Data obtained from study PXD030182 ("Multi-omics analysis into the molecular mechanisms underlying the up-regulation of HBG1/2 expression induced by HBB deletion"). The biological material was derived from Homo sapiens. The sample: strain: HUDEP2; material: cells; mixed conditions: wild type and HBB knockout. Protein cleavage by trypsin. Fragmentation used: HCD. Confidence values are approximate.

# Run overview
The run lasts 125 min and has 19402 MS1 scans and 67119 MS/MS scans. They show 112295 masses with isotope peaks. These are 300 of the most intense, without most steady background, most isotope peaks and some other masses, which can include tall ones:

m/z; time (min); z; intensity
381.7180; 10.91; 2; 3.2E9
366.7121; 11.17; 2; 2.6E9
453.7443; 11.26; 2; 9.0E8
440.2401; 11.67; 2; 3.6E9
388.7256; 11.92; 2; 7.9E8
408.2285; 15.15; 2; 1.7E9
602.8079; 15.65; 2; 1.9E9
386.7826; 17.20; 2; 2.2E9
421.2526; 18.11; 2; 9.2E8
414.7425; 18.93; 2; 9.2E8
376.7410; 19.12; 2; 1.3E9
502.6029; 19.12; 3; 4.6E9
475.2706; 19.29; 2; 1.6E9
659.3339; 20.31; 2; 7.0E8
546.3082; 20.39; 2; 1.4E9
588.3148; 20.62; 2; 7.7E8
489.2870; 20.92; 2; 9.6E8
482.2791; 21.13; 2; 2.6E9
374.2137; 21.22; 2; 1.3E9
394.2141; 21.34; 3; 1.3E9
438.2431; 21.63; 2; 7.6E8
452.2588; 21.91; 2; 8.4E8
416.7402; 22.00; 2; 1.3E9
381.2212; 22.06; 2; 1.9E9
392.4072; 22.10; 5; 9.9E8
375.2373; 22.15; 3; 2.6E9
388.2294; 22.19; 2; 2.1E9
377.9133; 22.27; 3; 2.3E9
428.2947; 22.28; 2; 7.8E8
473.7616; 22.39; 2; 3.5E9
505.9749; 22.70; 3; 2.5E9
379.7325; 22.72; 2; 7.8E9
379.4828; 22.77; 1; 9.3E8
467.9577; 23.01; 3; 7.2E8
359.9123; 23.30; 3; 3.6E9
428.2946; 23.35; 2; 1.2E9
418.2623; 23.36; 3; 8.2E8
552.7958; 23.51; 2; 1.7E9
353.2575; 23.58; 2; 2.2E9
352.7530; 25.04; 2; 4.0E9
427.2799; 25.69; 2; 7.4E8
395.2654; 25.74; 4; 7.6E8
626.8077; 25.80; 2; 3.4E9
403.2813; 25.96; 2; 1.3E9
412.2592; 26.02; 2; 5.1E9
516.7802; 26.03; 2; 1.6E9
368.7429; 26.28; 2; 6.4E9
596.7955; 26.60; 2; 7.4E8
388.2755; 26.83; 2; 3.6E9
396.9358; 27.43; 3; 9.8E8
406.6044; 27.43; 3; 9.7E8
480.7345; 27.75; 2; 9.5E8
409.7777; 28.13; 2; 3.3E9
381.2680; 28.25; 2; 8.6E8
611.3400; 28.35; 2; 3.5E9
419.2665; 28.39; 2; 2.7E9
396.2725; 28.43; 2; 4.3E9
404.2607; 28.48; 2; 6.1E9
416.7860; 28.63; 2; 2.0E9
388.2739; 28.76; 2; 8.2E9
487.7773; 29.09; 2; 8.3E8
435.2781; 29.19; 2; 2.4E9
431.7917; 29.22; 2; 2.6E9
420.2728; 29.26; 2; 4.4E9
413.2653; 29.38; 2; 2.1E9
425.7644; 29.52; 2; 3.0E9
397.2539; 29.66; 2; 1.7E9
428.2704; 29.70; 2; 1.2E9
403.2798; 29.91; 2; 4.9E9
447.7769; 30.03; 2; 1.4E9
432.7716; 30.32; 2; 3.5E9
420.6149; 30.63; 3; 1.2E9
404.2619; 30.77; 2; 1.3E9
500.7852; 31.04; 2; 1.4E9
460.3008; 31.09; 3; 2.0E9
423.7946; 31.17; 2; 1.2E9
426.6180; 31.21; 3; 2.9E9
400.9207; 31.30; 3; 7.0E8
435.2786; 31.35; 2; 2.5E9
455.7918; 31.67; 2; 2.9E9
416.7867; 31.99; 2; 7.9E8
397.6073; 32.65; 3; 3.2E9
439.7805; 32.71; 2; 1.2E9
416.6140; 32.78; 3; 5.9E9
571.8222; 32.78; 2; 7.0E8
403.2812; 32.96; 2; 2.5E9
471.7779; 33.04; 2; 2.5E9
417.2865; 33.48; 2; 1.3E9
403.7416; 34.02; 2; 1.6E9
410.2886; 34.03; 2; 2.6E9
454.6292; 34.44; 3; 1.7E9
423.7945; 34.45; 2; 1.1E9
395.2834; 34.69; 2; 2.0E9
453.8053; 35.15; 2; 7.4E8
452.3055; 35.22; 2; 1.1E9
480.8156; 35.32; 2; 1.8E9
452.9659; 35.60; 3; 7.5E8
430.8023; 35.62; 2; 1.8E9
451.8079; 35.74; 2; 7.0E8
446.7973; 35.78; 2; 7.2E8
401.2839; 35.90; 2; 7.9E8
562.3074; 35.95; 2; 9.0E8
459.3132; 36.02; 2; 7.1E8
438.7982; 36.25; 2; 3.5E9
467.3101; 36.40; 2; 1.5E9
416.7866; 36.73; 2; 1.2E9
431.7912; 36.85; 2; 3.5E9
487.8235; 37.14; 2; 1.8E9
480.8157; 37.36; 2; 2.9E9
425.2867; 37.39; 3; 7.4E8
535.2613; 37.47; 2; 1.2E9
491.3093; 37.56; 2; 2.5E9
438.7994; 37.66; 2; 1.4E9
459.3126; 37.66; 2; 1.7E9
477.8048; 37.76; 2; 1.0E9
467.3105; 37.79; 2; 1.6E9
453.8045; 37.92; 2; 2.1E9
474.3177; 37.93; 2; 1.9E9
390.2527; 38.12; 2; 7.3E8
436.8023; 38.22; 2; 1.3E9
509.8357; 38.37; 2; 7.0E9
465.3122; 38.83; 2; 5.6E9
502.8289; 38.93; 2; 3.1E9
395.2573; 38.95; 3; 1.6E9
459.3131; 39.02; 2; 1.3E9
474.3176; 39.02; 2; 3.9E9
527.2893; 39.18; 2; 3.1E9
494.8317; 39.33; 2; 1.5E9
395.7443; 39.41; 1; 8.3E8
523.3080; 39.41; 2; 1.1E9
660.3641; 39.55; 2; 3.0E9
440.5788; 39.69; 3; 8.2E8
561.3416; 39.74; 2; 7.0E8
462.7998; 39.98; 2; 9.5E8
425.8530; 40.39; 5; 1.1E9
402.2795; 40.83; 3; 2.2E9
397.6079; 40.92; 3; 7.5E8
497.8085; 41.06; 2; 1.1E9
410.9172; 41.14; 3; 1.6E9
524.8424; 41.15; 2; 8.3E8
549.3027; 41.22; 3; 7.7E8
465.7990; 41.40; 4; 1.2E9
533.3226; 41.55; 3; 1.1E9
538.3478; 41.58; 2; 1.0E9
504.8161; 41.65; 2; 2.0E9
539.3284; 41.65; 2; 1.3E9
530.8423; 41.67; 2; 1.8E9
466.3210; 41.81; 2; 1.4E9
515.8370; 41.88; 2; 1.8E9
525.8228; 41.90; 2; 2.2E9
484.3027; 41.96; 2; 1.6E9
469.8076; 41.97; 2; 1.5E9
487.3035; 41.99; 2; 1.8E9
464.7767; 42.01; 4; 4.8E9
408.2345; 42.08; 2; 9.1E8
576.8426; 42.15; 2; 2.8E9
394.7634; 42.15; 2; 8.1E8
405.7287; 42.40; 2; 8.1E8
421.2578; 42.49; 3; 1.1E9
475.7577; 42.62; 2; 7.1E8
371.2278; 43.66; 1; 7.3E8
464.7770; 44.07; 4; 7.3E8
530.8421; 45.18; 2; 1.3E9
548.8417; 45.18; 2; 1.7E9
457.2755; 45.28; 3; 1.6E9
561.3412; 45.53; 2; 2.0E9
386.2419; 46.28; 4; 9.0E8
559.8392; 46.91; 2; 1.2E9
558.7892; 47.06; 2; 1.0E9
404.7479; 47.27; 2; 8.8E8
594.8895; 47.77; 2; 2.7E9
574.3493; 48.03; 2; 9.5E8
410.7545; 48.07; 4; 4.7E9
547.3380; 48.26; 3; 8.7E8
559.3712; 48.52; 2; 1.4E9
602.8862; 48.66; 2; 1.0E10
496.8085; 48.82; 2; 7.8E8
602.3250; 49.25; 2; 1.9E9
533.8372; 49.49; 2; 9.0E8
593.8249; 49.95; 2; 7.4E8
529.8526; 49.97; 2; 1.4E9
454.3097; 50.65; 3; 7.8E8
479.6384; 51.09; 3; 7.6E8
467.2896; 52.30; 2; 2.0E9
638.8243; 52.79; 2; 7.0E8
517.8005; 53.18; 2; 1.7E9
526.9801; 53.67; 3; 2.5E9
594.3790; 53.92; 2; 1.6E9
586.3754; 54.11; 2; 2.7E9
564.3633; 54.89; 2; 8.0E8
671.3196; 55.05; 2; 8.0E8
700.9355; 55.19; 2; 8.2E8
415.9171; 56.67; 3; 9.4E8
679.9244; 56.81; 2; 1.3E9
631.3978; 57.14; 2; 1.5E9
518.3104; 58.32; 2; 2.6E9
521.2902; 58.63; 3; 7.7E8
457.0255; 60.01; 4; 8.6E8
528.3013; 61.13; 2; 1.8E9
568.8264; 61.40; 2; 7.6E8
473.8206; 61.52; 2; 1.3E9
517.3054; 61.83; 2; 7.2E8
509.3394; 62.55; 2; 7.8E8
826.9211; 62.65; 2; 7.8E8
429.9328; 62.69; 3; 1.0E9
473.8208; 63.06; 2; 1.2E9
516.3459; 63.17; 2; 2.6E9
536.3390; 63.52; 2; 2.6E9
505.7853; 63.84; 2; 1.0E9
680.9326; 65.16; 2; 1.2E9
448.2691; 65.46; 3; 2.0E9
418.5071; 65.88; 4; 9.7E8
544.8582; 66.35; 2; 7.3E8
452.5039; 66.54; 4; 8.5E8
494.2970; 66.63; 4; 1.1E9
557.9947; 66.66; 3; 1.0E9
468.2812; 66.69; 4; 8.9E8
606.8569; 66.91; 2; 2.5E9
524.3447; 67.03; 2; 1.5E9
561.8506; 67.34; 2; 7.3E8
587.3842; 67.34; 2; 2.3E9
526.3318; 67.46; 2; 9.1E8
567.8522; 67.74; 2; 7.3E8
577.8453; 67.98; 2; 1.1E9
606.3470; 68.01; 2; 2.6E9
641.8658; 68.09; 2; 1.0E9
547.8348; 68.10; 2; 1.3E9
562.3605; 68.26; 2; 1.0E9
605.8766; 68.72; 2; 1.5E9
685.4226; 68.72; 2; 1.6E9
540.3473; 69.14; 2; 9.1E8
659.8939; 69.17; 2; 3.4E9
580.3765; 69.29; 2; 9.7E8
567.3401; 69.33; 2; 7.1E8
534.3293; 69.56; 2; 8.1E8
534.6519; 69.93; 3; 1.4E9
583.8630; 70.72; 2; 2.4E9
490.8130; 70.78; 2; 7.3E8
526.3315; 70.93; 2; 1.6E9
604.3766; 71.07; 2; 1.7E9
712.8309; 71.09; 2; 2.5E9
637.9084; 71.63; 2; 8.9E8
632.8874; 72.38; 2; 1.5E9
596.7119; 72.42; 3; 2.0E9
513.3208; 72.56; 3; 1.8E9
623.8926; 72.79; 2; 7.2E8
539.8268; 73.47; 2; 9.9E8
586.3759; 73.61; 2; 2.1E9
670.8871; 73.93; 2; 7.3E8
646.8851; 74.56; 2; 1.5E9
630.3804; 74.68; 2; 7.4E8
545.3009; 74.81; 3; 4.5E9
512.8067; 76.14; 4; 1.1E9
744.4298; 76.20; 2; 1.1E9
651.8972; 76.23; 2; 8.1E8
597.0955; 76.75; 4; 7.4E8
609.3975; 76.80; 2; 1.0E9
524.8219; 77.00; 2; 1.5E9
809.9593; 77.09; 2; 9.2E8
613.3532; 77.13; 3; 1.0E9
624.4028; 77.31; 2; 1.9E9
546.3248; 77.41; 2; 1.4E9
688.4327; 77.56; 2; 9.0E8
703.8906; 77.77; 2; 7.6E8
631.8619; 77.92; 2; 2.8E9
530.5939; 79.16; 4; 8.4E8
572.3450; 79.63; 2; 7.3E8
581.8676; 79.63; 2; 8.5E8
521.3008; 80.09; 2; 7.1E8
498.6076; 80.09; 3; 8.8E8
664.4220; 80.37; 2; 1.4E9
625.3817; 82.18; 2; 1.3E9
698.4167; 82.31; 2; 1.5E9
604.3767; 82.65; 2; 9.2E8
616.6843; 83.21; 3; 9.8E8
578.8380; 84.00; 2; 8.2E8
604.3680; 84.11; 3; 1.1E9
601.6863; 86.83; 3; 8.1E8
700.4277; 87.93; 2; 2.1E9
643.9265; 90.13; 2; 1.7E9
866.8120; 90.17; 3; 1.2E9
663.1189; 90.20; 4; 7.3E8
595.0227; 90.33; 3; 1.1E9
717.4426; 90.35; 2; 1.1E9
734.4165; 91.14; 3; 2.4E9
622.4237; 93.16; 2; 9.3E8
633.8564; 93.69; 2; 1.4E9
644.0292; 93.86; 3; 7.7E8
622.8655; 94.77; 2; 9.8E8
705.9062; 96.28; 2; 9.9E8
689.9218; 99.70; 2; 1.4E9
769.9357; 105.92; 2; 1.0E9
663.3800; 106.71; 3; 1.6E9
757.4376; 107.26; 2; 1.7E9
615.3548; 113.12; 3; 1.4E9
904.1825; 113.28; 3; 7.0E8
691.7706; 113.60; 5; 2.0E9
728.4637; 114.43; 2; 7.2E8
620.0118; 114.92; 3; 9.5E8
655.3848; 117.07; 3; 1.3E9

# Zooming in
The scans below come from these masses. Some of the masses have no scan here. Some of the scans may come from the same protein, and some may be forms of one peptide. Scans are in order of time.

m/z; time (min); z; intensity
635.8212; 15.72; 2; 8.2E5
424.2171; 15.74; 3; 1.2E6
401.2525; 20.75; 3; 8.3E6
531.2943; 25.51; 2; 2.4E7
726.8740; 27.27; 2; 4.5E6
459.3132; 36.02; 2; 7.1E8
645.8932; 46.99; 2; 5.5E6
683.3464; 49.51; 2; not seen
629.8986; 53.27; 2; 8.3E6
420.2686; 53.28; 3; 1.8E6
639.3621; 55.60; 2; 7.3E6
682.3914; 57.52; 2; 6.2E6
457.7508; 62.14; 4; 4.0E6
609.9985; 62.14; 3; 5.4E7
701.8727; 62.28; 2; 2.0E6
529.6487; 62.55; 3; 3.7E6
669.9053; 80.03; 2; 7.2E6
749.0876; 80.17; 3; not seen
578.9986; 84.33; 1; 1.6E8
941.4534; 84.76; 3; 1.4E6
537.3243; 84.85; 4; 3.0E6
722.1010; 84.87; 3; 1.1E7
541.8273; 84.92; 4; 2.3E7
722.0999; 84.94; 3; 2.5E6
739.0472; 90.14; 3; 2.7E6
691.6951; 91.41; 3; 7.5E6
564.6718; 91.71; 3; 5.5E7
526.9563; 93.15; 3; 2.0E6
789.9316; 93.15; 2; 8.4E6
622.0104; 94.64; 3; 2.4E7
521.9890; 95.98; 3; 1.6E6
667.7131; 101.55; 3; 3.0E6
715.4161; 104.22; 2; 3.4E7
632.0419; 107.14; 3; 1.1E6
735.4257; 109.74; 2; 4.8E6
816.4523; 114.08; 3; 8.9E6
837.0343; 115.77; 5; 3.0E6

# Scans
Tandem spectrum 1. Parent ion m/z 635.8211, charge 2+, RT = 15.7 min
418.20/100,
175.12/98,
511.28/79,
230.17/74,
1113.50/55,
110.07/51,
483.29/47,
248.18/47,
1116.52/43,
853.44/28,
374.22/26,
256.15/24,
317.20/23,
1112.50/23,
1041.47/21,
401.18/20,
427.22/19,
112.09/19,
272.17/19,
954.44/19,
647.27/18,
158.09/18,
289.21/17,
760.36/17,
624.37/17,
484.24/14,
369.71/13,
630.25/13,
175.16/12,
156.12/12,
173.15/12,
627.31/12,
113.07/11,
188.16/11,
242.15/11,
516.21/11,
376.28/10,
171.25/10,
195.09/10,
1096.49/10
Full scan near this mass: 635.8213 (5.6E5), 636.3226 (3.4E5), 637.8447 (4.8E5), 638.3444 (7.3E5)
Peptide call: (tmt)-SGHLNDNER
Est. probability: 0.99
Peak labels: H immonium (110.07), R-NH3 immonium (112.09), y(1)-NH3 (158.09), y(1) (175.12), int. GH (195.09), cleaved tag (230.17), a(1) (289.21), b(1) (317.20), b(5)++ (369.71), b(2) (374.22), y(3)-NH3 (401.18), y(3) (418.20), b(6)++ (427.22), a(3) (483.29), b(7)++ (484.24), b(3) (511.28), y(4)-NH3 (516.21), b(4) (624.37), parent-NH3++ (627.31), y(5)-NH3 (630.25), y(5) (647.27), y(6) (760.36), b(6) (853.44), y(8) (954.44)

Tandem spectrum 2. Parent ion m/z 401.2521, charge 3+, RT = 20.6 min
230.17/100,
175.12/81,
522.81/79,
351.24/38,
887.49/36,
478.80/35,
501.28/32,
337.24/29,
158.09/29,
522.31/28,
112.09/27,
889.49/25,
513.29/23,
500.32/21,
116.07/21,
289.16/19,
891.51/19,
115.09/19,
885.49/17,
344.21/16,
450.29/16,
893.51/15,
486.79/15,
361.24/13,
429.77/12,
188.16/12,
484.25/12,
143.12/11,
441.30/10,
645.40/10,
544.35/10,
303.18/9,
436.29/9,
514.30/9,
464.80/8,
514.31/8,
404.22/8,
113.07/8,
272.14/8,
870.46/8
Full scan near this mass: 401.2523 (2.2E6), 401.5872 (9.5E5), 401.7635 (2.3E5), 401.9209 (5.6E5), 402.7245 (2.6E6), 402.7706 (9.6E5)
Peptide call: (tmt)-NK(tmt)PTGAR
Est. probability: 0.99
Peak labels: R-NH3 immonium (112.09), y(1)-NH3 (158.09), y(1) (175.12), cleaved tag (230.17), y(3) (303.18), b(1) (344.21), b(2)++ (351.24), y(4) (404.22), y(6)++ (429.77), b(4)++ (450.29), b(5)++ (478.80), y(5)-NH3 (484.25), y(5) (501.28)

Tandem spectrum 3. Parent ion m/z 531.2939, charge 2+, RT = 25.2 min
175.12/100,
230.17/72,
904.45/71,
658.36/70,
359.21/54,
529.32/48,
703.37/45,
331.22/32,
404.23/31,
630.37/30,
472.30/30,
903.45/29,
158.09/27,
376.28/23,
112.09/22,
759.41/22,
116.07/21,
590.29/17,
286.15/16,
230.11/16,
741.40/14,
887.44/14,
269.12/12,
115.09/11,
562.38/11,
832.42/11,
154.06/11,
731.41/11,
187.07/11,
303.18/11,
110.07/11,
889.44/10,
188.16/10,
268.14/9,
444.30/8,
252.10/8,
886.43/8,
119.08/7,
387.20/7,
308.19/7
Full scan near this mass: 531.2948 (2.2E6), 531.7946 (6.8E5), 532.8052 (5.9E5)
Peptide call: (tmt)-ELGETQR
Est. probability: 0.99
Peak labels: R-NH3 immonium (112.09), y(1)-NH3 (158.09), y(1) (175.12), int. GE (187.07), int. TQ (230.11), cleaved tag (230.17), y(2)-NH3 (286.15), y(2) (303.18), a(1) (331.22), b(1) (359.21), y(3)-NH3 (387.20), y(3) (404.23), a(2) (444.30), b(2) (472.30), b(3) (529.32), y(5) (590.29), a(4) (630.37), b(4) (658.36), y(6) (703.37), a(5) (731.41), b(5)-H2O (741.40), b(5) (759.41)

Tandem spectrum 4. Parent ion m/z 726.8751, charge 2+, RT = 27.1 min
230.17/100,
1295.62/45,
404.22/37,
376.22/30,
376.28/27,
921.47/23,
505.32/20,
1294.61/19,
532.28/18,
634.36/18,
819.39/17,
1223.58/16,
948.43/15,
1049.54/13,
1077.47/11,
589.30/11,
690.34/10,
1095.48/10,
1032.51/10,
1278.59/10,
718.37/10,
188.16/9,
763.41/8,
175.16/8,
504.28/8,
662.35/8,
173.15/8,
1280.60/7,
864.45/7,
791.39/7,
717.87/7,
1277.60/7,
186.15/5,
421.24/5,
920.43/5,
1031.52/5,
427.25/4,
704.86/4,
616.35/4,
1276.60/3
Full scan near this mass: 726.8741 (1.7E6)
Peptide call: [+229.1629]-C[+71.0371]QGTEEEK[+229.1629]
Est. probability: 0.90
Peak labels: cleaved tag (230.17), a(1) (376.22), y(1) (376.28), b(1) (404.22), a(2) (504.28), y(2) (505.32), b(2) (532.28), b(3) (589.30), y(3)-H2O (616.35), y(3) (634.36), a(4) (662.35), b(4) (690.34), parent-H2O++ (717.87), parent-NH3++ (718.37), y(4) (763.41), a(5) (791.39), b(5) (819.39), y(5) (864.45), a(6) (920.43), y(6) (921.47), b(6) (948.43), y(7)-H2O (1031.52), y(7)-NH3 (1032.51), y(7) (1049.54), b(7) (1077.47)

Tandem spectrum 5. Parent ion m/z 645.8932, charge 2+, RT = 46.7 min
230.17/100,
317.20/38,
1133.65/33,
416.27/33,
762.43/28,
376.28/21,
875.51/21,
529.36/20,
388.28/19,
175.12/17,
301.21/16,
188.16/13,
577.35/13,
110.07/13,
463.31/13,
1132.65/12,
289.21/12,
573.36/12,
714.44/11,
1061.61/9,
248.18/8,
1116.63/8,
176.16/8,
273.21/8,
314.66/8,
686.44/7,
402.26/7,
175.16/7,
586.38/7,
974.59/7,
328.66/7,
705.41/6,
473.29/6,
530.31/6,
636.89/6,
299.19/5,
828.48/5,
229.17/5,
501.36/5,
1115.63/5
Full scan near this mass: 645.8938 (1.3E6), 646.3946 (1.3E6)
Peptide call: (tmt)-SVLGQNSK(tmt)
Est. probability: 0.99
Peak labels: cleaved tag (230.17), a(1) (289.21), b(1) (317.20), y(1) (376.28), a(2) (388.28), b(2) (416.27), y(2) (463.31), a(3) (501.36), b(3) (529.36), y(3) (577.35), b(4) (586.38), parent-H2O++ (636.89), a(5) (686.44), y(4) (705.41), b(5) (714.44), y(5) (762.43), b(6) (828.48), y(6) (875.51), y(7) (974.59)

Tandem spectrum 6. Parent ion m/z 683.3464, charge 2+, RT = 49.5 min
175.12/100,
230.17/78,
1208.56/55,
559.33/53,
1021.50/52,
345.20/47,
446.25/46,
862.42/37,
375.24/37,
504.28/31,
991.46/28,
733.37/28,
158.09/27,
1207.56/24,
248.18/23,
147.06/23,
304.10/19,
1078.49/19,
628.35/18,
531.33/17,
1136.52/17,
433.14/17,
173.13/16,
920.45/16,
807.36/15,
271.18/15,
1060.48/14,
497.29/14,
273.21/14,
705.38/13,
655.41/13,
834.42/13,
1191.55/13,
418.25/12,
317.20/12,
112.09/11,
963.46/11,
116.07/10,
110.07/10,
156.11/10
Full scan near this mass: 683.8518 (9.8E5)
Peptide call: [+229.1629]-DTIC[+71.0371]EESLR
Est. probability: 0.90
Peak labels: R-NH3 immonium (112.09), y(1)-NH3 (158.09), y(1) (175.12), cleaved tag (230.17), y(2)-NH3 (271.18), int. C[+71.0371]E (304.10), a(1) (317.20), b(1) (345.20), y(3) (375.24), a(2) (418.25), int. C[+71.0371]EE (433.14), b(2) (446.25), y(4) (504.28), a(3) (531.33), b(3) (559.33), a(4) (705.38), b(4) (733.37), y(6) (807.36), a(5) (834.42), b(5) (862.42), y(7) (920.45), a(6) (963.46), b(6) (991.46), y(8) (1021.50), b(7)-H2O (1060.48), b(7) (1078.49)

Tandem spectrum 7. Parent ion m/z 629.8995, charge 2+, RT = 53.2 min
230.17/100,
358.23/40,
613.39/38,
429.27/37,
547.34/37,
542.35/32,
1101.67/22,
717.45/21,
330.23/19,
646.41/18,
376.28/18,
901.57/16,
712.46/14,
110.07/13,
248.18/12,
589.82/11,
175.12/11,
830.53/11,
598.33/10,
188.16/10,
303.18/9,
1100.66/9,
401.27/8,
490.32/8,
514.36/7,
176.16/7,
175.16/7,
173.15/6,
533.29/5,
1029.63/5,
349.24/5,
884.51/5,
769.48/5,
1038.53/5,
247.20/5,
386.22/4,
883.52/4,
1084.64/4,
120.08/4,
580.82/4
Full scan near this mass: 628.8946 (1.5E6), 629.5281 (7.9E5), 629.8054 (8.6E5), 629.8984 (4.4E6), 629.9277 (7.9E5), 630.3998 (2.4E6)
Peptide call: (tmt)-QALAVGNK(tmt)
Est. probability: 0.99
Peak labels: cleaved tag (230.17), a(1) (330.23), b(1) (358.23), y(1) (376.28), a(2) (401.27), b(2) (429.27), y(2) (490.32), a(3) (514.36), b(3) (542.35), y(3) (547.34), b(4) (613.39), y(4) (646.41), b(5) (712.46), y(5) (717.45), b(6) (769.48), y(6) (830.53), b(7) (883.52), y(7) (901.57)

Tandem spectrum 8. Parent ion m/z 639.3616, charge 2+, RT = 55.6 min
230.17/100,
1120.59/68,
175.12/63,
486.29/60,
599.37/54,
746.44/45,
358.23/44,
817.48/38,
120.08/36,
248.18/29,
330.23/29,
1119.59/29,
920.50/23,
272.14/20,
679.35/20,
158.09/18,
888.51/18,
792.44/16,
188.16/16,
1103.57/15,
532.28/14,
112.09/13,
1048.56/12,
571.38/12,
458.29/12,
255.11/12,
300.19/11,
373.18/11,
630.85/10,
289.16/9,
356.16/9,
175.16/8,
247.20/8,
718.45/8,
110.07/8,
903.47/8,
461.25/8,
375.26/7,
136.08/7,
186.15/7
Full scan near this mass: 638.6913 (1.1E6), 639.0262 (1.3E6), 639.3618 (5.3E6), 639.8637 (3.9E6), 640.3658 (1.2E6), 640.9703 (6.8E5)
Peptide call: (tmt)-QQLFAATNR
Est. probability: 0.99
Peak labels: R-NH3 immonium (112.09), F immonium (120.08), y(1)-NH3 (158.09), y(1) (175.12), cleaved tag (230.17), y(2)-NH3 (272.14), y(2) (289.16), a(1) (330.23), b(1) (358.23), y(3)-NH3 (373.18), a(2) (458.29), y(4) (461.25), b(2) (486.29), y(5) (532.28), a(3) (571.38), b(3) (599.37), parent-NH3++ (630.85), y(6) (679.35), a(4) (718.45), b(4) (746.44), y(7) (792.44), b(5) (817.48), b(6) (888.51), y(8)-NH3 (903.47), y(8) (920.50)

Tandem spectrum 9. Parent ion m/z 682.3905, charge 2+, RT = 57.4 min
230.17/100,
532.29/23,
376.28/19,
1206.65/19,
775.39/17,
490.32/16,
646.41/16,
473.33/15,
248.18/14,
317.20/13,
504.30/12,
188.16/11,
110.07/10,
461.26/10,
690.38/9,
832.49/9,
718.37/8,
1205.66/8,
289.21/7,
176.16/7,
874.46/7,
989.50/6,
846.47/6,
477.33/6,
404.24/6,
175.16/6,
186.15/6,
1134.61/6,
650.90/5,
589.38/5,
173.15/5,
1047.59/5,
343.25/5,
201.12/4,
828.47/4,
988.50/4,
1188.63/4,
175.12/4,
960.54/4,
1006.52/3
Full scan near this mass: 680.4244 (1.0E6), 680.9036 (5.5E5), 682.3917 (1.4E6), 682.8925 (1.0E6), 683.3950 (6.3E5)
Peptide call: (tmt)-SSGAWGVNK(tmt)
Est. probability: 0.99
Peak labels: cleaved tag (230.17), a(1) (289.21), b(1) (317.20), y(1) (376.28), b(2) (404.24), b(3) (461.26), y(2) (490.32), a(4) (504.30), b(4) (532.29), y(3) (589.38), y(4) (646.41), a(5) (690.38), b(5) (718.37), b(6) (775.39), y(5) (832.49), a(7) (846.47), b(7) (874.46), y(7) (960.54), b(8) (988.50)

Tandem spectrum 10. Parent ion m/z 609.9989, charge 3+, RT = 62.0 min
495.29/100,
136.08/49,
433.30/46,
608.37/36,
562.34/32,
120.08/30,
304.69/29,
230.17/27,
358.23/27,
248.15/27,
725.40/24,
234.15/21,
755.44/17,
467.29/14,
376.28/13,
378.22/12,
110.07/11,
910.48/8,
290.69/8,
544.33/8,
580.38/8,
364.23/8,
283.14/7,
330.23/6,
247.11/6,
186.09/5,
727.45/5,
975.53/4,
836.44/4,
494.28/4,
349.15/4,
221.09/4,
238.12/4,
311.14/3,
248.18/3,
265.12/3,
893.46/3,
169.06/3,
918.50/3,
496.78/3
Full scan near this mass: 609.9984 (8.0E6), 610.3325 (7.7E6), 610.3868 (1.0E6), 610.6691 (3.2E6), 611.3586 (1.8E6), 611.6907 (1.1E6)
Peptide call: (tmt)-QHLFYGQYEGK(tmt)
Est. probability: 0.99
Peak labels: H immonium (110.07), F immonium (120.08), Y immonium (136.08), int. GQ (186.09), int. YG (221.09), cleaved tag (230.17), b(2)++ (248.15), int. FY-CO (283.14), b(3)++ (304.69), int. FY (311.14), a(1) (330.23), int. YGQ (349.15), b(1) (358.23), y(1) (376.28), b(4)++ (378.22), y(2) (433.30), a(2) (467.29), b(2) (495.29), y(3)-H2O (544.33), y(3) (562.34), a(3) (580.38), b(3) (608.37), y(4) (725.40), a(4) (727.45), b(4) (755.44), y(5)-NH3 (836.44), y(6)-NH3 (893.46), y(6) (910.48), b(5) (918.50), b(6) (975.53)

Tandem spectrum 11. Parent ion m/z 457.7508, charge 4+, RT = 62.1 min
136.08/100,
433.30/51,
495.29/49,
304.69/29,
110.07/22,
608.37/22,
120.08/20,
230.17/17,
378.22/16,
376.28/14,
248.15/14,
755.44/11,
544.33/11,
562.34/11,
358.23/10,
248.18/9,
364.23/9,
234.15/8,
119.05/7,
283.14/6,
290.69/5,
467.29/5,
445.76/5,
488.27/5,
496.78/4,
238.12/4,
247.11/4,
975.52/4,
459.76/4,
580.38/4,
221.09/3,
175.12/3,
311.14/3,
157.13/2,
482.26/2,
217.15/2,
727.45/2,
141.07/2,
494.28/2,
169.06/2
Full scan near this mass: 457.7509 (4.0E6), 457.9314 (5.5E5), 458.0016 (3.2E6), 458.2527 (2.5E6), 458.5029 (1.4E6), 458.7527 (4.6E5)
Same neutral mass as scan 10, in a different charge state and at about the same time. The peaks in common include scan 10's b(3), b(3)++, b(4), b(4)++, b(6), y(1), y(2) and y(3).
Peptide call: (tmt)-QHLFYGQYEGK(tmt)
Est. probability: 0.99
Peak labels: H immonium (110.07), F immonium (120.08), Y immonium (136.08), y(2)++ (217.15), int. YG (221.09), cleaved tag (230.17), b(2)++ (248.15), int. FY-CO (283.14), b(3)++ (304.69), int. FY (311.14), b(1) (358.23), y(1) (376.28), b(4)++ (378.22), y(2) (433.30), b(5)++ (459.76), a(2) (467.29), b(6)++ (488.27), b(2) (495.29), y(3)-H2O (544.33), y(3) (562.34), a(3) (580.38), b(3) (608.37), a(4) (727.45), b(4) (755.44), b(6) (975.52)

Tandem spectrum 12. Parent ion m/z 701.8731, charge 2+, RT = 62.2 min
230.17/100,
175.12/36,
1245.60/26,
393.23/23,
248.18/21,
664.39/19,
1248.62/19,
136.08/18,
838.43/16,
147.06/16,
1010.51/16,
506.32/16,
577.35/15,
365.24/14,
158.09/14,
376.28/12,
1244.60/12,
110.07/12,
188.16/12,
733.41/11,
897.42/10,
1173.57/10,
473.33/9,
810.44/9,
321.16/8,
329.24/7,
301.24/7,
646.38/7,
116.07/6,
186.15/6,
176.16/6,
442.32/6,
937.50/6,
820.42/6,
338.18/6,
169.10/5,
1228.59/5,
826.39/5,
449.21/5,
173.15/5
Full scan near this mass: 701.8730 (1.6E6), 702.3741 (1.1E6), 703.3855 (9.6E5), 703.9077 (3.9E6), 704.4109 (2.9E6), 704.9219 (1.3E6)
Peptide call: [+229.1629]-YLASC[+71.0371]VQYR
Est. probability: 0.90
Peak labels: Y immonium (136.08), y(1)-NH3 (158.09), y(1) (175.12), cleaved tag (230.17), y(2)-NH3 (321.16), y(2) (338.18), a(1) (365.24), b(1) (393.23), y(7)++ (449.21), b(2) (506.32), b(3) (577.35), b(4)-H2O (646.38), b(4) (664.39), a(5) (810.44), b(5)-H2O (820.42), y(6) (826.39), b(5) (838.43), y(7) (897.42), b(6) (937.50), y(8) (1010.51)

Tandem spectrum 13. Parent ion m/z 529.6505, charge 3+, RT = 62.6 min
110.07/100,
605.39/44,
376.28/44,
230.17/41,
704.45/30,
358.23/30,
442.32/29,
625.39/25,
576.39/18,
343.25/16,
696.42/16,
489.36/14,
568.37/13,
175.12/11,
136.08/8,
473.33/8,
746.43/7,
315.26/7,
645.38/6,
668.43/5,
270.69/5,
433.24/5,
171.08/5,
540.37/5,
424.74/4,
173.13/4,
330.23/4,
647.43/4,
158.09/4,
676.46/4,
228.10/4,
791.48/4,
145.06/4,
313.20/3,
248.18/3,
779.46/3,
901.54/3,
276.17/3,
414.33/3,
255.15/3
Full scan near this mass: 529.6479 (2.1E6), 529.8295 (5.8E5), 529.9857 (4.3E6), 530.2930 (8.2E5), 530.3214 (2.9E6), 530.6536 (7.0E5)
Peptide call: (tmt)-LVYVHTN(deam)GPK(tmt)
Est. probability: 0.95
Peak labels: H immonium (110.07), Y immonium (136.08), cleaved tag (230.17), a(1) (315.26), b(1) (343.25), y(1) (376.28), a(2) (414.33), y(6)-H2O++ (433.24), b(2) (442.32), y(2) (473.33), b(3) (605.39), y(4) (645.38), a(4) (676.46), b(4) (704.45), y(5) (746.43)

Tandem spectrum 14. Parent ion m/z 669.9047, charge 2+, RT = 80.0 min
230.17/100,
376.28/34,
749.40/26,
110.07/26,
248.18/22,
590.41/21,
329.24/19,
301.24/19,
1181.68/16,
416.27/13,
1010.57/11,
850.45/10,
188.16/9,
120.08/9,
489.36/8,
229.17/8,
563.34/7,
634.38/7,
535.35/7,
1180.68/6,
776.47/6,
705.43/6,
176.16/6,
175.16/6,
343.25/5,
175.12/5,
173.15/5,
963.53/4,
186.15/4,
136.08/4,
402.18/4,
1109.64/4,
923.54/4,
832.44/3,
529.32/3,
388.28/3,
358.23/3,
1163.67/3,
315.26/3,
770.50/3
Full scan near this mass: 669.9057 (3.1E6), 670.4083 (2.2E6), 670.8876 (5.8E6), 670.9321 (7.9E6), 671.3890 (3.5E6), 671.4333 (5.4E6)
Peptide call: (tmt)-VSFADTIK(tmt)
Est. probability: 0.99
Peak labels: F immonium (120.08), cleaved tag (230.17), a(1) (301.24), b(1) (329.24), y(1) (376.28), a(2) (388.28), b(2) (416.27), y(2) (489.36), a(3) (535.35), b(3) (563.34), y(3) (590.41), b(4) (634.38), y(4) (705.43), b(5) (749.40), y(5) (776.47), b(6)-H2O (832.44), b(6) (850.45), y(6) (923.54), b(7) (963.53), y(7) (1010.57)

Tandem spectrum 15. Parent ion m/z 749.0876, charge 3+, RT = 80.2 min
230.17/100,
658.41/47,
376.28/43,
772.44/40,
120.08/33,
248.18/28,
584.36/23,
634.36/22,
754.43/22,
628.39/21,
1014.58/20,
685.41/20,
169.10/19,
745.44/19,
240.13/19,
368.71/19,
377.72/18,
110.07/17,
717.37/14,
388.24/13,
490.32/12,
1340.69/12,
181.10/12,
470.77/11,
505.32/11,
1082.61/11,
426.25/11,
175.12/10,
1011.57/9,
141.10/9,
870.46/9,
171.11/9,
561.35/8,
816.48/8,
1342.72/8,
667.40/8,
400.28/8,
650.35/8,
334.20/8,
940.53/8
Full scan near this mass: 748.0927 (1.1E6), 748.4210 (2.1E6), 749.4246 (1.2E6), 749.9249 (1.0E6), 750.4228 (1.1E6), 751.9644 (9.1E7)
Peptide call: no peptide assigned
Seems to contain ions of: (tmt)-ASPVTSPAAAFPTASPANK(tmt), 3+, precursor 748.42. Ions: y(1) (376.28), b(2) (388.24), y(2) (490.32), b(4) (584.36), y(4) (658.41), b(5) (685.41), y(5) (745.44), b(6) (772.44), y(6) (816.48), b(8) (940.53), b(9) (1011.57), y(8) (1014.58), b(10) (1082.61)

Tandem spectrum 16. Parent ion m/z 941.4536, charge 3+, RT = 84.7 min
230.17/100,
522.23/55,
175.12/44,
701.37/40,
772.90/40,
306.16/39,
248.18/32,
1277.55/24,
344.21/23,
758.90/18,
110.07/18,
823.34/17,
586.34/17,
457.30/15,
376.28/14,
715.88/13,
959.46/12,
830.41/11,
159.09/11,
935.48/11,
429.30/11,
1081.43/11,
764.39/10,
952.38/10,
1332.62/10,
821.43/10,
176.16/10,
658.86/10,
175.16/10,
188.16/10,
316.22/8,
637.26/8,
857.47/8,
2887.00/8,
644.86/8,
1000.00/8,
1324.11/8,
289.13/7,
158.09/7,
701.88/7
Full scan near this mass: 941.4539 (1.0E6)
Peptide call: (tmt)-NLEDEEK(tmt)NNPVEEWDSEMR with an M+1 precursor
Est. probability: 0.99
Peak labels: y(1)-NH3 (158.09), W immonium (159.09), y(1) (175.12), cleaved tag (230.17), y(2)-NH3 (289.13), y(2) (306.16), a(1) (316.22), b(1) (344.21), a(2) (429.30), b(2) (457.30), y(4) (522.23), b(3) (586.34), y(5) (637.26), b(7)++ (658.86), b(4) (701.37), b(8)++ (715.88), b(9)-NH3++ (764.39), b(9)++ (772.90), b(10)++ (821.43), y(6) (823.34), b(5) (830.41), b(12)++ (935.48), y(7) (952.38), b(6) (959.46), b(13)++ (1000.00), y(8) (1081.43), y(10) (1277.55), b(18)++ (1324.11)

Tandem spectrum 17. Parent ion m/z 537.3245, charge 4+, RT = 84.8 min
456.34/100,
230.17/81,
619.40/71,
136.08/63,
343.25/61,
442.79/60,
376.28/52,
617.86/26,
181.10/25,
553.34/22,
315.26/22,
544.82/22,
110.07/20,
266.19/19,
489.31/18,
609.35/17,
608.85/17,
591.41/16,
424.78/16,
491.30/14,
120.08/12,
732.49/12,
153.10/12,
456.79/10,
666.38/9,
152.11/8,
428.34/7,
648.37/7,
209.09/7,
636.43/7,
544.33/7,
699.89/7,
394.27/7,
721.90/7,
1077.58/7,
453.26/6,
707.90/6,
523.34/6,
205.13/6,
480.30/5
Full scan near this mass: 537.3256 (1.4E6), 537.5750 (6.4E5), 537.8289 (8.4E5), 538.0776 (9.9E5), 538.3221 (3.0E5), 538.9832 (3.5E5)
Peptide call: (tmt)-ILYLT(-h2o)PEQEK(tmt)DK(tmt)
Est. probability: 0.90
Peak labels: Y immonium (136.08), int. T(-h2o)P-CO (153.10), int. T(-h2o)P (181.10), cleaved tag (230.17), a(1) (315.26), b(1) (343.25), y(1) (376.28), y(3)++ (424.78), a(2) (428.34), b(2) (456.34), y(4)-H2O++ (480.30), y(4)++ (489.31), y(2) (491.30), y(5)-H2O++ (544.33), y(5)-NH3++ (544.82), y(5)++ (553.34), a(3) (591.41), y(6)-H2O++ (608.85), y(6)-H2O++ iso1 (609.35), y(6)++ (617.86), b(3) (619.40), y(7)++ (666.38), y(8)++ (707.90), b(4) (732.49)

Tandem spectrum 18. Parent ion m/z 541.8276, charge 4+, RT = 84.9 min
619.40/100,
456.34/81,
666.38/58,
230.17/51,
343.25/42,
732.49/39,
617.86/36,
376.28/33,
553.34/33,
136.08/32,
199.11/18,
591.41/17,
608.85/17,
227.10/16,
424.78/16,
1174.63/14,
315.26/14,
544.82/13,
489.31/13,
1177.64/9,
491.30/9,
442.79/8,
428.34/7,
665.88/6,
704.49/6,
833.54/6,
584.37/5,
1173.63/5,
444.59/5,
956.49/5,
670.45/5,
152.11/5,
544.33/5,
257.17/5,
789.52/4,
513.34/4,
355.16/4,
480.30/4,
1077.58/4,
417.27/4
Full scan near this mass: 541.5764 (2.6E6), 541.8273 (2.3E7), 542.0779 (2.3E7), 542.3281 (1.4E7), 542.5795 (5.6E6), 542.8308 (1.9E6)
Against scan 17, this peptide measures about 18.01 Da heavier. The peaks in common include that scan's b(4), y(1), y(2), y(3)++, y(4)++, y(5)++, y(6)++ and y(7)++.
Peptide call: (tmt)-ILYLTPEQEK(tmt)DK(tmt)
Est. probability: 0.99
Peak labels: Y immonium (136.08), int. TP (199.11), int. PE (227.10), cleaved tag (230.17), a(1) (315.26), b(1) (343.25), int. PEQ (355.16), y(1) (376.28), y(3)++ (424.78), a(2) (428.34), y(7)+++ (444.59), b(2) (456.34), y(4)-H2O++ (480.30), y(4)++ (489.31), y(2) (491.30), y(5)-H2O++ (544.33), y(5)-NH3++ (544.82), y(5)++ (553.34), a(3) (591.41), y(6)-H2O++ (608.85), y(6)++ (617.86), b(3) (619.40), y(7)++ (666.38), a(4) (704.49), b(4) (732.49), b(5) (833.54), int. PEQEK(tmt)D (956.49)

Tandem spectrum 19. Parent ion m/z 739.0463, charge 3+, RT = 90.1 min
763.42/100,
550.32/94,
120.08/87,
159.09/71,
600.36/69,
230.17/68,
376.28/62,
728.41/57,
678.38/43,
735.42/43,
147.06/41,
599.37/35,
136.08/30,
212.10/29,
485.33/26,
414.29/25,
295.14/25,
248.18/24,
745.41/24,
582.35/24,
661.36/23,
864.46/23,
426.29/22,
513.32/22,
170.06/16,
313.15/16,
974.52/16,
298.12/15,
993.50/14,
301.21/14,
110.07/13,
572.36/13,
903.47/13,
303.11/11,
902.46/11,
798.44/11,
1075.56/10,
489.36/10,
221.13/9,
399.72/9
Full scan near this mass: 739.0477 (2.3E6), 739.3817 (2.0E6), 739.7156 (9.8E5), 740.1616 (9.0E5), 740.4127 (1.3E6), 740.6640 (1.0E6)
Peptide call: [+229.1629]-PVSSYPNTFEWQC[+71.0371]K[+229.1629]
Est. probability: 0.90
Peak labels: F immonium (120.08), Y immonium (136.08), W immonium (159.09), int. PN (212.10), cleaved tag (230.17), int. PNT-H2O (295.14), int. QC[+71.0371] (303.11), int. PNT (313.15), y(1) (376.28), b(2) (426.29), a(3) (485.33), b(3) (513.32), y(2) (550.32), a(4) (572.36), b(4)-H2O (582.35), b(4) (600.36), y(3)-NH3 (661.36), y(3) (678.38), a(5) (735.42), b(5)-H2O (745.41), b(5) (763.42), y(4) (864.46), b(7) (974.52), y(5) (993.50), b(8) (1075.56)

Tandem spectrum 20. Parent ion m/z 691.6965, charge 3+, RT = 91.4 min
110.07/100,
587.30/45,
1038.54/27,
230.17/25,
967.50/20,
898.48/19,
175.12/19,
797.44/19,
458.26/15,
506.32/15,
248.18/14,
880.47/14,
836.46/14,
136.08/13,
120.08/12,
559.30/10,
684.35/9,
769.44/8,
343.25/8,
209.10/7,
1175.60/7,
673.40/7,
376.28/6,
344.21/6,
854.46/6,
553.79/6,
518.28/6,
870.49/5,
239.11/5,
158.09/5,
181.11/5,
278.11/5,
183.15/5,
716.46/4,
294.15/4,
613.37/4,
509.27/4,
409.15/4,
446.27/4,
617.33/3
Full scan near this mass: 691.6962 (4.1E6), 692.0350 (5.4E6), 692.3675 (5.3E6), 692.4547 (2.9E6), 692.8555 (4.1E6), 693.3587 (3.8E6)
Peptide call: (tmt)-NNEPLTHAMYNLASLR
Est. probability: 0.99
Peak labels: H immonium (110.07), Y immonium (136.08), y(1)-NH3 (158.09), y(1) (175.12), int. HA-CO (181.11), int. HA (209.10), cleaved tag (230.17), int. TH (239.11), int. YN (278.11), b(1) (344.21), int. MYN (409.15), y(4) (446.27), b(2) (458.26), b(7)-H2O++ (509.27), b(7)++ (518.28), b(8)++ (553.79), a(3) (559.30), b(3) (587.30), y(6) (673.40), b(4) (684.35), a(5) (769.44), b(5) (797.44), y(7) (836.46), a(6) (870.49), b(6)-H2O (880.47), b(6) (898.48), y(8) (967.50), y(9) (1038.54), y(10) (1175.60)

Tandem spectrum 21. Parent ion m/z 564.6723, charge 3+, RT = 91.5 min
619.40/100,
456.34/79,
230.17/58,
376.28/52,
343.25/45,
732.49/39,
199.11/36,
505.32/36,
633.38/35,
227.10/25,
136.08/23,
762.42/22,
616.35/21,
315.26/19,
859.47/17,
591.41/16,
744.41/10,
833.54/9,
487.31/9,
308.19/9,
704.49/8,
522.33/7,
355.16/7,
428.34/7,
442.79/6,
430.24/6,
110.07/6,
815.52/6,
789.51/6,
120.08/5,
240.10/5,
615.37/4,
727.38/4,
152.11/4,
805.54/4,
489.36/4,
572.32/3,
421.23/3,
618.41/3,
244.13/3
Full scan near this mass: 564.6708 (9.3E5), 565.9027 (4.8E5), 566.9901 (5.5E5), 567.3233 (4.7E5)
Against scan 18, the neutral mass is about 472.29 Da lighter. Shared peaks include that scan's b(1), b(2), b(3), b(4), b(5) and y(1). Moved by the same mass, divided by the ion's charge: that scan's y(7)++ to 430.24 (y(5)++ here).
Peptide call: (tmt)-ILYLTPEQEK(tmt)
Est. probability: 0.99
Peak labels: Y immonium (136.08), int. TP (199.11), int. PE (227.10), cleaved tag (230.17), y(3)-H2O++ (308.19), a(1) (315.26), b(1) (343.25), int. PEQ (355.16), y(1) (376.28), y(5)-H2O++ (421.23), a(2) (428.34), y(5)++ (430.24), b(2) (456.34), y(2)-H2O (487.31), y(2) (505.32), a(3) (591.41), y(3)-H2O (615.37), y(3)-NH3 (616.35), b(3) (619.40), y(3) (633.38), a(4) (704.49), b(4) (732.49), y(4)-H2O (744.41), y(4) (762.42), a(5) (805.54), b(5)-H2O (815.52), b(5) (833.54), y(5) (859.47)

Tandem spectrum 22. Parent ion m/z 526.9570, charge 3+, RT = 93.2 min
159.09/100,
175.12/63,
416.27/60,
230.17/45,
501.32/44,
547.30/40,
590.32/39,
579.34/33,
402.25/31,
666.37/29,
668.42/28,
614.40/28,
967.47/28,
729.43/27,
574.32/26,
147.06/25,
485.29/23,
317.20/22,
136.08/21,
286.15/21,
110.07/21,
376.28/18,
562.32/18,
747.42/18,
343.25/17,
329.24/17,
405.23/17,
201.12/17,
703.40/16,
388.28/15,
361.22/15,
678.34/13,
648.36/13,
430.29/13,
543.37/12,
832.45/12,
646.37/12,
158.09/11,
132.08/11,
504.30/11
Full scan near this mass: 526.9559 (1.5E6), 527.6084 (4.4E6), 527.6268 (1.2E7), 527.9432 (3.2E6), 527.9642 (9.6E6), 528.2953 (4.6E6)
Peptide call: [+229.1629]-VSC[+71.0371]LETVWVSR
Est. probability: 0.90
Peak labels: y(1)-NH3 (158.09), W immonium (159.09), y(1) (175.12), int. TV (201.12), cleaved tag (230.17), b(1) (329.24), y(3) (361.22), a(2) (388.28), b(2) (416.27), y(4) (547.30), a(3) (562.32), b(3) (590.32), y(5) (646.37), b(4) (703.40), y(6) (747.42), b(5) (832.45)
Looks chimeric with: (tmt)-SVYSWDIVVQR, 3+, precursor 527.63. Ions: y(3) (402.25), y(4) (501.32), b(3) (579.34), y(5) (614.40), b(4) (666.37), y(6) (729.43), b(6) (967.47)

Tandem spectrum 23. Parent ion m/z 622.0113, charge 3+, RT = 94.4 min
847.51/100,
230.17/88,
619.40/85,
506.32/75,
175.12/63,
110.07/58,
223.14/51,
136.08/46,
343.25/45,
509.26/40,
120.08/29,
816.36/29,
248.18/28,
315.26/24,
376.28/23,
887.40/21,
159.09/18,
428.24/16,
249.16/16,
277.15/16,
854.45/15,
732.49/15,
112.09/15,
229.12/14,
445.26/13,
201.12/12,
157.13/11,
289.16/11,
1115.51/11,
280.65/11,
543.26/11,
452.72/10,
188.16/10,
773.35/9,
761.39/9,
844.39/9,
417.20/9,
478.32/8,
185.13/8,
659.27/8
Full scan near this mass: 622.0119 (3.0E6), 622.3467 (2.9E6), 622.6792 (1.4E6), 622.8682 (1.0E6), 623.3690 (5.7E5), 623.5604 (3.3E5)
Peptide call: (tmt)-LYLIDLAGSEDNRR
Est. probability: 0.99
Peak labels: R-NH3 immonium (112.09), Y immonium (136.08), int. LA-CO (157.13), y(1) (175.12), int. LA (185.13), int. ID-CO (201.12), y(3)++ (223.14), int. ID (229.12), cleaved tag (230.17), int. YL-CO (249.16), int. YL (277.15), y(4)++ (280.65), a(1) (315.26), b(1) (343.25), y(7)++ (417.20), y(3)-NH3 (428.24), y(3) (445.26), y(8)++ (452.72), a(2) (478.32), b(2) (506.32), y(9)++ (509.26), y(4)-NH3 (543.26), b(3) (619.40), b(4) (732.49), y(13)++ (761.39), y(7)-NH3 (816.36), b(5) (847.51), y(8)-NH3 (887.40), y(10)-NH3 (1115.51)

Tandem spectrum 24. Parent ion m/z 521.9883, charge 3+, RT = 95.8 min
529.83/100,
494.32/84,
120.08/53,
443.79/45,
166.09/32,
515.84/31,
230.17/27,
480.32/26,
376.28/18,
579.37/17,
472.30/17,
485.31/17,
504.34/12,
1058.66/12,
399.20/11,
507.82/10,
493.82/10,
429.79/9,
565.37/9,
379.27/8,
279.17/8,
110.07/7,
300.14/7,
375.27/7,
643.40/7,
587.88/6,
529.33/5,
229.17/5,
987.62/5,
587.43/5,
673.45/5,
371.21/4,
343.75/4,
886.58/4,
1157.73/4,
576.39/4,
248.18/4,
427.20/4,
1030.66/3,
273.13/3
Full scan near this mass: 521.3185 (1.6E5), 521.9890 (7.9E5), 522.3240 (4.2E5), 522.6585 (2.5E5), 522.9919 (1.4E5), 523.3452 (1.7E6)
Peptide call: (tmt)-K(tmt)VAETAVQLF
Est. probability: 0.99
Peak labels: F immonium (120.08), y(1) (166.09), cleaved tag (230.17), y(2) (279.17), b(2)++ (343.75), b(3)++ (379.27), b(4)++ (443.79), b(5)-H2O++ (485.31), b(5)++ (494.32), b(6)++ (529.83), b(7)++ (579.37), b(1) (587.43), b(8)++ (643.40), b(4) (886.58), b(5) (987.62), b(6) (1058.66), b(7) (1157.73)

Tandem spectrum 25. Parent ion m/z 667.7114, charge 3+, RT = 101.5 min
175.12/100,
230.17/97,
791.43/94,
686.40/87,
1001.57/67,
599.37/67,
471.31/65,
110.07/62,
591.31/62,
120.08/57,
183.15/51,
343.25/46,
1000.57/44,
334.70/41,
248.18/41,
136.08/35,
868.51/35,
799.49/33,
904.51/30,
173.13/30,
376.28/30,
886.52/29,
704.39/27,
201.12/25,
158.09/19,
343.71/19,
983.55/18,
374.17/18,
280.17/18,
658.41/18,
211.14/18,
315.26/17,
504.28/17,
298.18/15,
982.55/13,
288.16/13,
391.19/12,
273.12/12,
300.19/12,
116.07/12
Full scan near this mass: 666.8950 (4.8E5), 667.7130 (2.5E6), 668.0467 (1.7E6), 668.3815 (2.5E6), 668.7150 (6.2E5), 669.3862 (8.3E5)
Peptide call: (tmt)-IQQSLSNPLSISLTDR
Est. probability: 0.99
Peak labels: y(1)-NH3 (158.09), int. SL-CO (173.13), y(1) (175.12), int. PL-CO (183.15), int. SL (201.12), int. PL (211.14), cleaved tag (230.17), y(2)-NH3 (273.12), int. PLS-H2O (280.17), int. SLS (288.16), int. PLS (298.18), a(1) (315.26), b(1) (343.25), y(3)-NH3 (374.17), y(3) (391.19), b(2) (471.31), y(4) (504.28), y(5) (591.31), b(3) (599.37), a(4) (658.41), b(4) (686.40), y(6) (704.39), y(7) (791.43), b(5) (799.49), b(6)-H2O (868.51), b(6) (886.52), y(8) (904.51), b(7)-H2O (982.55), b(7) (1000.57), y(9) (1001.57)

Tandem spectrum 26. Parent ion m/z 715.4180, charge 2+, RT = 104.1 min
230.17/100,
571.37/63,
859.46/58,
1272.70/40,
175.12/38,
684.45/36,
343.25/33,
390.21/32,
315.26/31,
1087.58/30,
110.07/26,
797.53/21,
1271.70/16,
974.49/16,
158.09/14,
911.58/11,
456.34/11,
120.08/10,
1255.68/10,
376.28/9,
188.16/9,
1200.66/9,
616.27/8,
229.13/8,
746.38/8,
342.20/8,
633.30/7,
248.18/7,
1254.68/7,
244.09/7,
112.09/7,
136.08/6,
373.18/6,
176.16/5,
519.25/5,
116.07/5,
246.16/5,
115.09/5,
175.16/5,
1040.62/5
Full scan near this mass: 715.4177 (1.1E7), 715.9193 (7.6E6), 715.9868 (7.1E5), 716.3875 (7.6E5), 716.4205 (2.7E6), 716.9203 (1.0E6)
Peptide call: (tmt)-ILDLLNEGSAR
Est. probability: 0.99
Peak labels: R-NH3 immonium (112.09), y(1)-NH3 (158.09), y(1) (175.12), y(2)-NH3 (229.13), cleaved tag (230.17), int. NE (244.09), y(2) (246.16), a(1) (315.26), int. LDL (342.20), b(1) (343.25), y(4)-NH3 (373.18), y(4) (390.21), b(2) (456.34), y(5) (519.25), b(3) (571.37), y(6)-NH3 (616.27), y(6) (633.30), b(4) (684.45), y(7) (746.38), b(5) (797.53), y(8) (859.46), b(6) (911.58), y(9) (974.49), b(7) (1040.62), y(10) (1087.58)

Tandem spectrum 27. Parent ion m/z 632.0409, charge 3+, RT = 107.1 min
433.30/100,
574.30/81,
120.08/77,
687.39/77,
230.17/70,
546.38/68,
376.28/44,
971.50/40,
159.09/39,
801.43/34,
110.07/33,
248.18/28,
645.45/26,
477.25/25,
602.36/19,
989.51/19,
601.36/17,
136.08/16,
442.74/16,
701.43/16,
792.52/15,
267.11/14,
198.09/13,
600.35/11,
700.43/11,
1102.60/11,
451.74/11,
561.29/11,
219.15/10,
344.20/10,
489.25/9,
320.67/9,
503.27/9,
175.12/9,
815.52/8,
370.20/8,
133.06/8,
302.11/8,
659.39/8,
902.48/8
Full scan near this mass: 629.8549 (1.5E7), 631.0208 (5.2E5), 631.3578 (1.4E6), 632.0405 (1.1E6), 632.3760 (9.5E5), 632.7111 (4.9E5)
Peptide call: (tmt)-ESGAINTSLFVLGK(tmt)
Est. probability: 0.99
Peak labels: F immonium (120.08), cleaved tag (230.17), y(1) (376.28), y(2) (433.30), b(3) (503.27), y(3) (546.38), b(4) (574.30), y(4) (645.45), a(5) (659.39), b(5) (687.39), y(5) (792.52), b(6) (801.43), b(7) (902.48), b(8)-H2O (971.50), b(8) (989.51), b(9) (1102.60)

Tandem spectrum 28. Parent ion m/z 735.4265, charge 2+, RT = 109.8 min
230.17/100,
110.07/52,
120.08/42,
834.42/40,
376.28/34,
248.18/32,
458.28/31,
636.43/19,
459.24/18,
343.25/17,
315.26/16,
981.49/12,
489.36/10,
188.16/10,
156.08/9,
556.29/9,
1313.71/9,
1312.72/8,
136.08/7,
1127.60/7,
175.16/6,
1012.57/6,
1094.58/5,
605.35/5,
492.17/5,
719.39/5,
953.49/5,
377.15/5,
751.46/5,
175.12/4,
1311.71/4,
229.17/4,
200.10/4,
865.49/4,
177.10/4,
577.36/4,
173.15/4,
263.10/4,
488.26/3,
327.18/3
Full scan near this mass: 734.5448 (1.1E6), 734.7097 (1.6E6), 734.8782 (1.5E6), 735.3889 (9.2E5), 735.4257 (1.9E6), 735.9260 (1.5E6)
Peptide call: (tmt)-IDFNDFIK(tmt)
Est. probability: 0.99
Peak labels: F immonium (120.08), cleaved tag (230.17), int. DF (263.10), a(1) (315.26), b(1) (343.25), y(1) (376.28), int. DFN (377.15), b(2) (458.28), y(2) (489.36), int. DFND (492.17), a(3) (577.36), b(3) (605.35), y(3) (636.43), b(4) (719.39), y(4) (751.46), b(5) (834.42), y(5) (865.49), a(6) (953.49), b(6) (981.49), y(6) (1012.57), b(7) (1094.58), y(7) (1127.60)

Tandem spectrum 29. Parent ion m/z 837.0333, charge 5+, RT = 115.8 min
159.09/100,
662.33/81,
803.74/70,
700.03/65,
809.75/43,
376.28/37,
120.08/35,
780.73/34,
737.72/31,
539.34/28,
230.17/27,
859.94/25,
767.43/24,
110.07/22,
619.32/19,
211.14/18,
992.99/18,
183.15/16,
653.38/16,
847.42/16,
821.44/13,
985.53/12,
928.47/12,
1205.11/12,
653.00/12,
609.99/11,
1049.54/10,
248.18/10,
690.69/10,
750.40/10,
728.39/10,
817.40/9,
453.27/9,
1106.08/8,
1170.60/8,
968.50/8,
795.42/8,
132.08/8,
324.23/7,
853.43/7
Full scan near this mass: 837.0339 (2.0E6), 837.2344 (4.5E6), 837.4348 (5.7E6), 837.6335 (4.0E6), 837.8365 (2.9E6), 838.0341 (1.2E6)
Peptide call: (tmt)-SHFTDK(tmt)ETGQEHELIESMPLLEWFANNYK(tmt)
Est. probability: 0.99
Peak labels: H immonium (110.07), F immonium (120.08), W immonium (159.09), int. PL-CO (183.15), int. PL (211.14), cleaved tag (230.17), int. PLL (324.23), y(1) (376.28), int. PLLE (453.27), y(2) (539.34), b(12)+++ (619.32), y(3) (653.38), b(13)+++ (662.33), b(14)+++ (700.03), b(15)+++ (737.72), y(4)-NH3 (750.40), y(4) (767.43), b(16)+++ (780.73), b(10)++ (795.42), b(17)+++ (809.75), b(5) (817.40), y(5)-NH3 (821.44), b(18)+++ (853.43), b(11)++ (859.94), b(12)++ (928.47), y(6)-NH3 (968.50), y(6) (985.53), b(13)++ (992.99), b(14)++ (1049.54), b(15)++ (1106.08), b(16)++ (1170.60), b(17)-H2O++ (1205.11)

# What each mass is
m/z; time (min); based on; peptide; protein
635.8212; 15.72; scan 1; (tmt)-SGHLNDNER; IPO9
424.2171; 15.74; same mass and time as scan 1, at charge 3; (tmt)-SGHLNDNER; IPO9
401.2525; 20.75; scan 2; (tmt)-NK(tmt)PTGAR; BUB1
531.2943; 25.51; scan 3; (tmt)-ELGETQR; DHX30
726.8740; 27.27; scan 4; [+229.1629]-C[+71.0371]QGTEEEK[+229.1629]; ETF1
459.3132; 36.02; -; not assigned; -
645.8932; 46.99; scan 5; (tmt)-SVLGQNSK(tmt); KNL1
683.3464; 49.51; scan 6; [+229.1629]-DTIC[+71.0371]EESLR; KNL1
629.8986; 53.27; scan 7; (tmt)-QALAVGNK(tmt); KNL1
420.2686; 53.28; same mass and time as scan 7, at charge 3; (tmt)-QALAVGNK(tmt); KNL1
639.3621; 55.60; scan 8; (tmt)-QQLFAATNR; KNL1
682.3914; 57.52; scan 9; (tmt)-SSGAWGVNK(tmt); BUB1
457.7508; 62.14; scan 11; (tmt)-QHLFYGQYEGK(tmt); IPO9
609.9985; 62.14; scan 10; (tmt)-QHLFYGQYEGK(tmt); IPO9
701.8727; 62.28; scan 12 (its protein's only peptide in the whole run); [+229.1629]-YLASC[+71.0371]VQYR; WRAP73 (rests on one peptide)
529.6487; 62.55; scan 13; (tmt)-LVYVHTN(deam)GPK(tmt); DHX30
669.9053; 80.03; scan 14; (tmt)-VSFADTIK(tmt); KNL1
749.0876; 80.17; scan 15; not assigned; -
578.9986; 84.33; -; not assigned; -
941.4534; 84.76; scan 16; (tmt)-NLEDEEK(tmt)NNPVEEWDSEMR with an M+1 precursor; KNL1
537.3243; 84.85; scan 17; (tmt)-ILYLT(-h2o)PEQEK(tmt)DK(tmt); ETF1
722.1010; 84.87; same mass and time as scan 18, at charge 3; (tmt)-ILYLTPEQEK(tmt)DK(tmt); ETF1
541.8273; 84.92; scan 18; (tmt)-ILYLTPEQEK(tmt)DK(tmt); ETF1
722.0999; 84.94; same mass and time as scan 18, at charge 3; (tmt)-ILYLTPEQEK(tmt)DK(tmt); ETF1
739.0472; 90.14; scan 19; [+229.1629]-PVSSYPNTFEWQC[+71.0371]K[+229.1629]; BUB1
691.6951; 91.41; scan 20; (tmt)-NNEPLTHAMYNLASLR; DHX30
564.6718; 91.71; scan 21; (tmt)-ILYLTPEQEK(tmt); ETF1
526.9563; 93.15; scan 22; [+229.1629]-VSC[+71.0371]LETVWVSR; DHX30
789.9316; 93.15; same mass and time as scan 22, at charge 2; [+229.1629]-VSC[+71.0371]LETVWVSR; DHX30
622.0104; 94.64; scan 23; (tmt)-LYLIDLAGSEDNRR; KIF22
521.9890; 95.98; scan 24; (tmt)-K(tmt)VAETAVQLF; ETF1
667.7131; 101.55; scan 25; (tmt)-IQQSLSNPLSISLTDR; KNL1
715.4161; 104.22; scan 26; (tmt)-ILDLLNEGSAR; KIF22
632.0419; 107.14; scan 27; (tmt)-ESGAINTSLFVLGK(tmt); KIF22
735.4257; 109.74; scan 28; (tmt)-IDFNDFIK(tmt); KNL1
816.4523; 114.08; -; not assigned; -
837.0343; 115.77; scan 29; (tmt)-SHFTDK(tmt)ETGQEHELIESMPLLEWFANNYK(tmt); ETF1

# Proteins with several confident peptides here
- Scans 1, 10 and 11: 2 peptides of Importin-9 (IPO9, Q96P70). These scans cover residues 847-857 and 1025-1033 of its 1041 residues.
- Scans 2, 9 and 19: 3 peptides of Mitotic checkpoint serine/threonine-protein kinase BUB1 (BUB1, O43683). These scans cover residues 510-518, 545-551 and 757-770 of its 1085 residues.
- Scans 3, 13, 20 and 22: 4 peptides of ATP-dependent RNA helicase DHX30 (DHX30, Q7L2E3). These scans cover residues 74-83, 321-343 and 763-773 of its 1194 residues.
- Scans 4, 17, 18, 21, 24 and 29: 5 peptides of Eukaryotic peptide chain release factor subunit 1 (ETF1, P62495). These scans cover residues 204-213 and 335-383 of its 437 residues.
- Scans 5, 6, 7, 8, 14, 16, 25 and 28: 8 peptides of Outer kinetochore KNL1 complex subunit KNL1 (KNL1, Q8NG31). These scans cover residues 59-66, 239-246, 573-588, 750-757, 1241-1248, 1257-1265, 1878-1886 and 2061-2079 of its 2342 residues.
- Scans 23, 26 and 27: 3 peptides of Kinesin-like protein KIF22 (KIF22, Q14807). These scans cover residues 270-283, 293-306 and 592-602 of its 665 residues.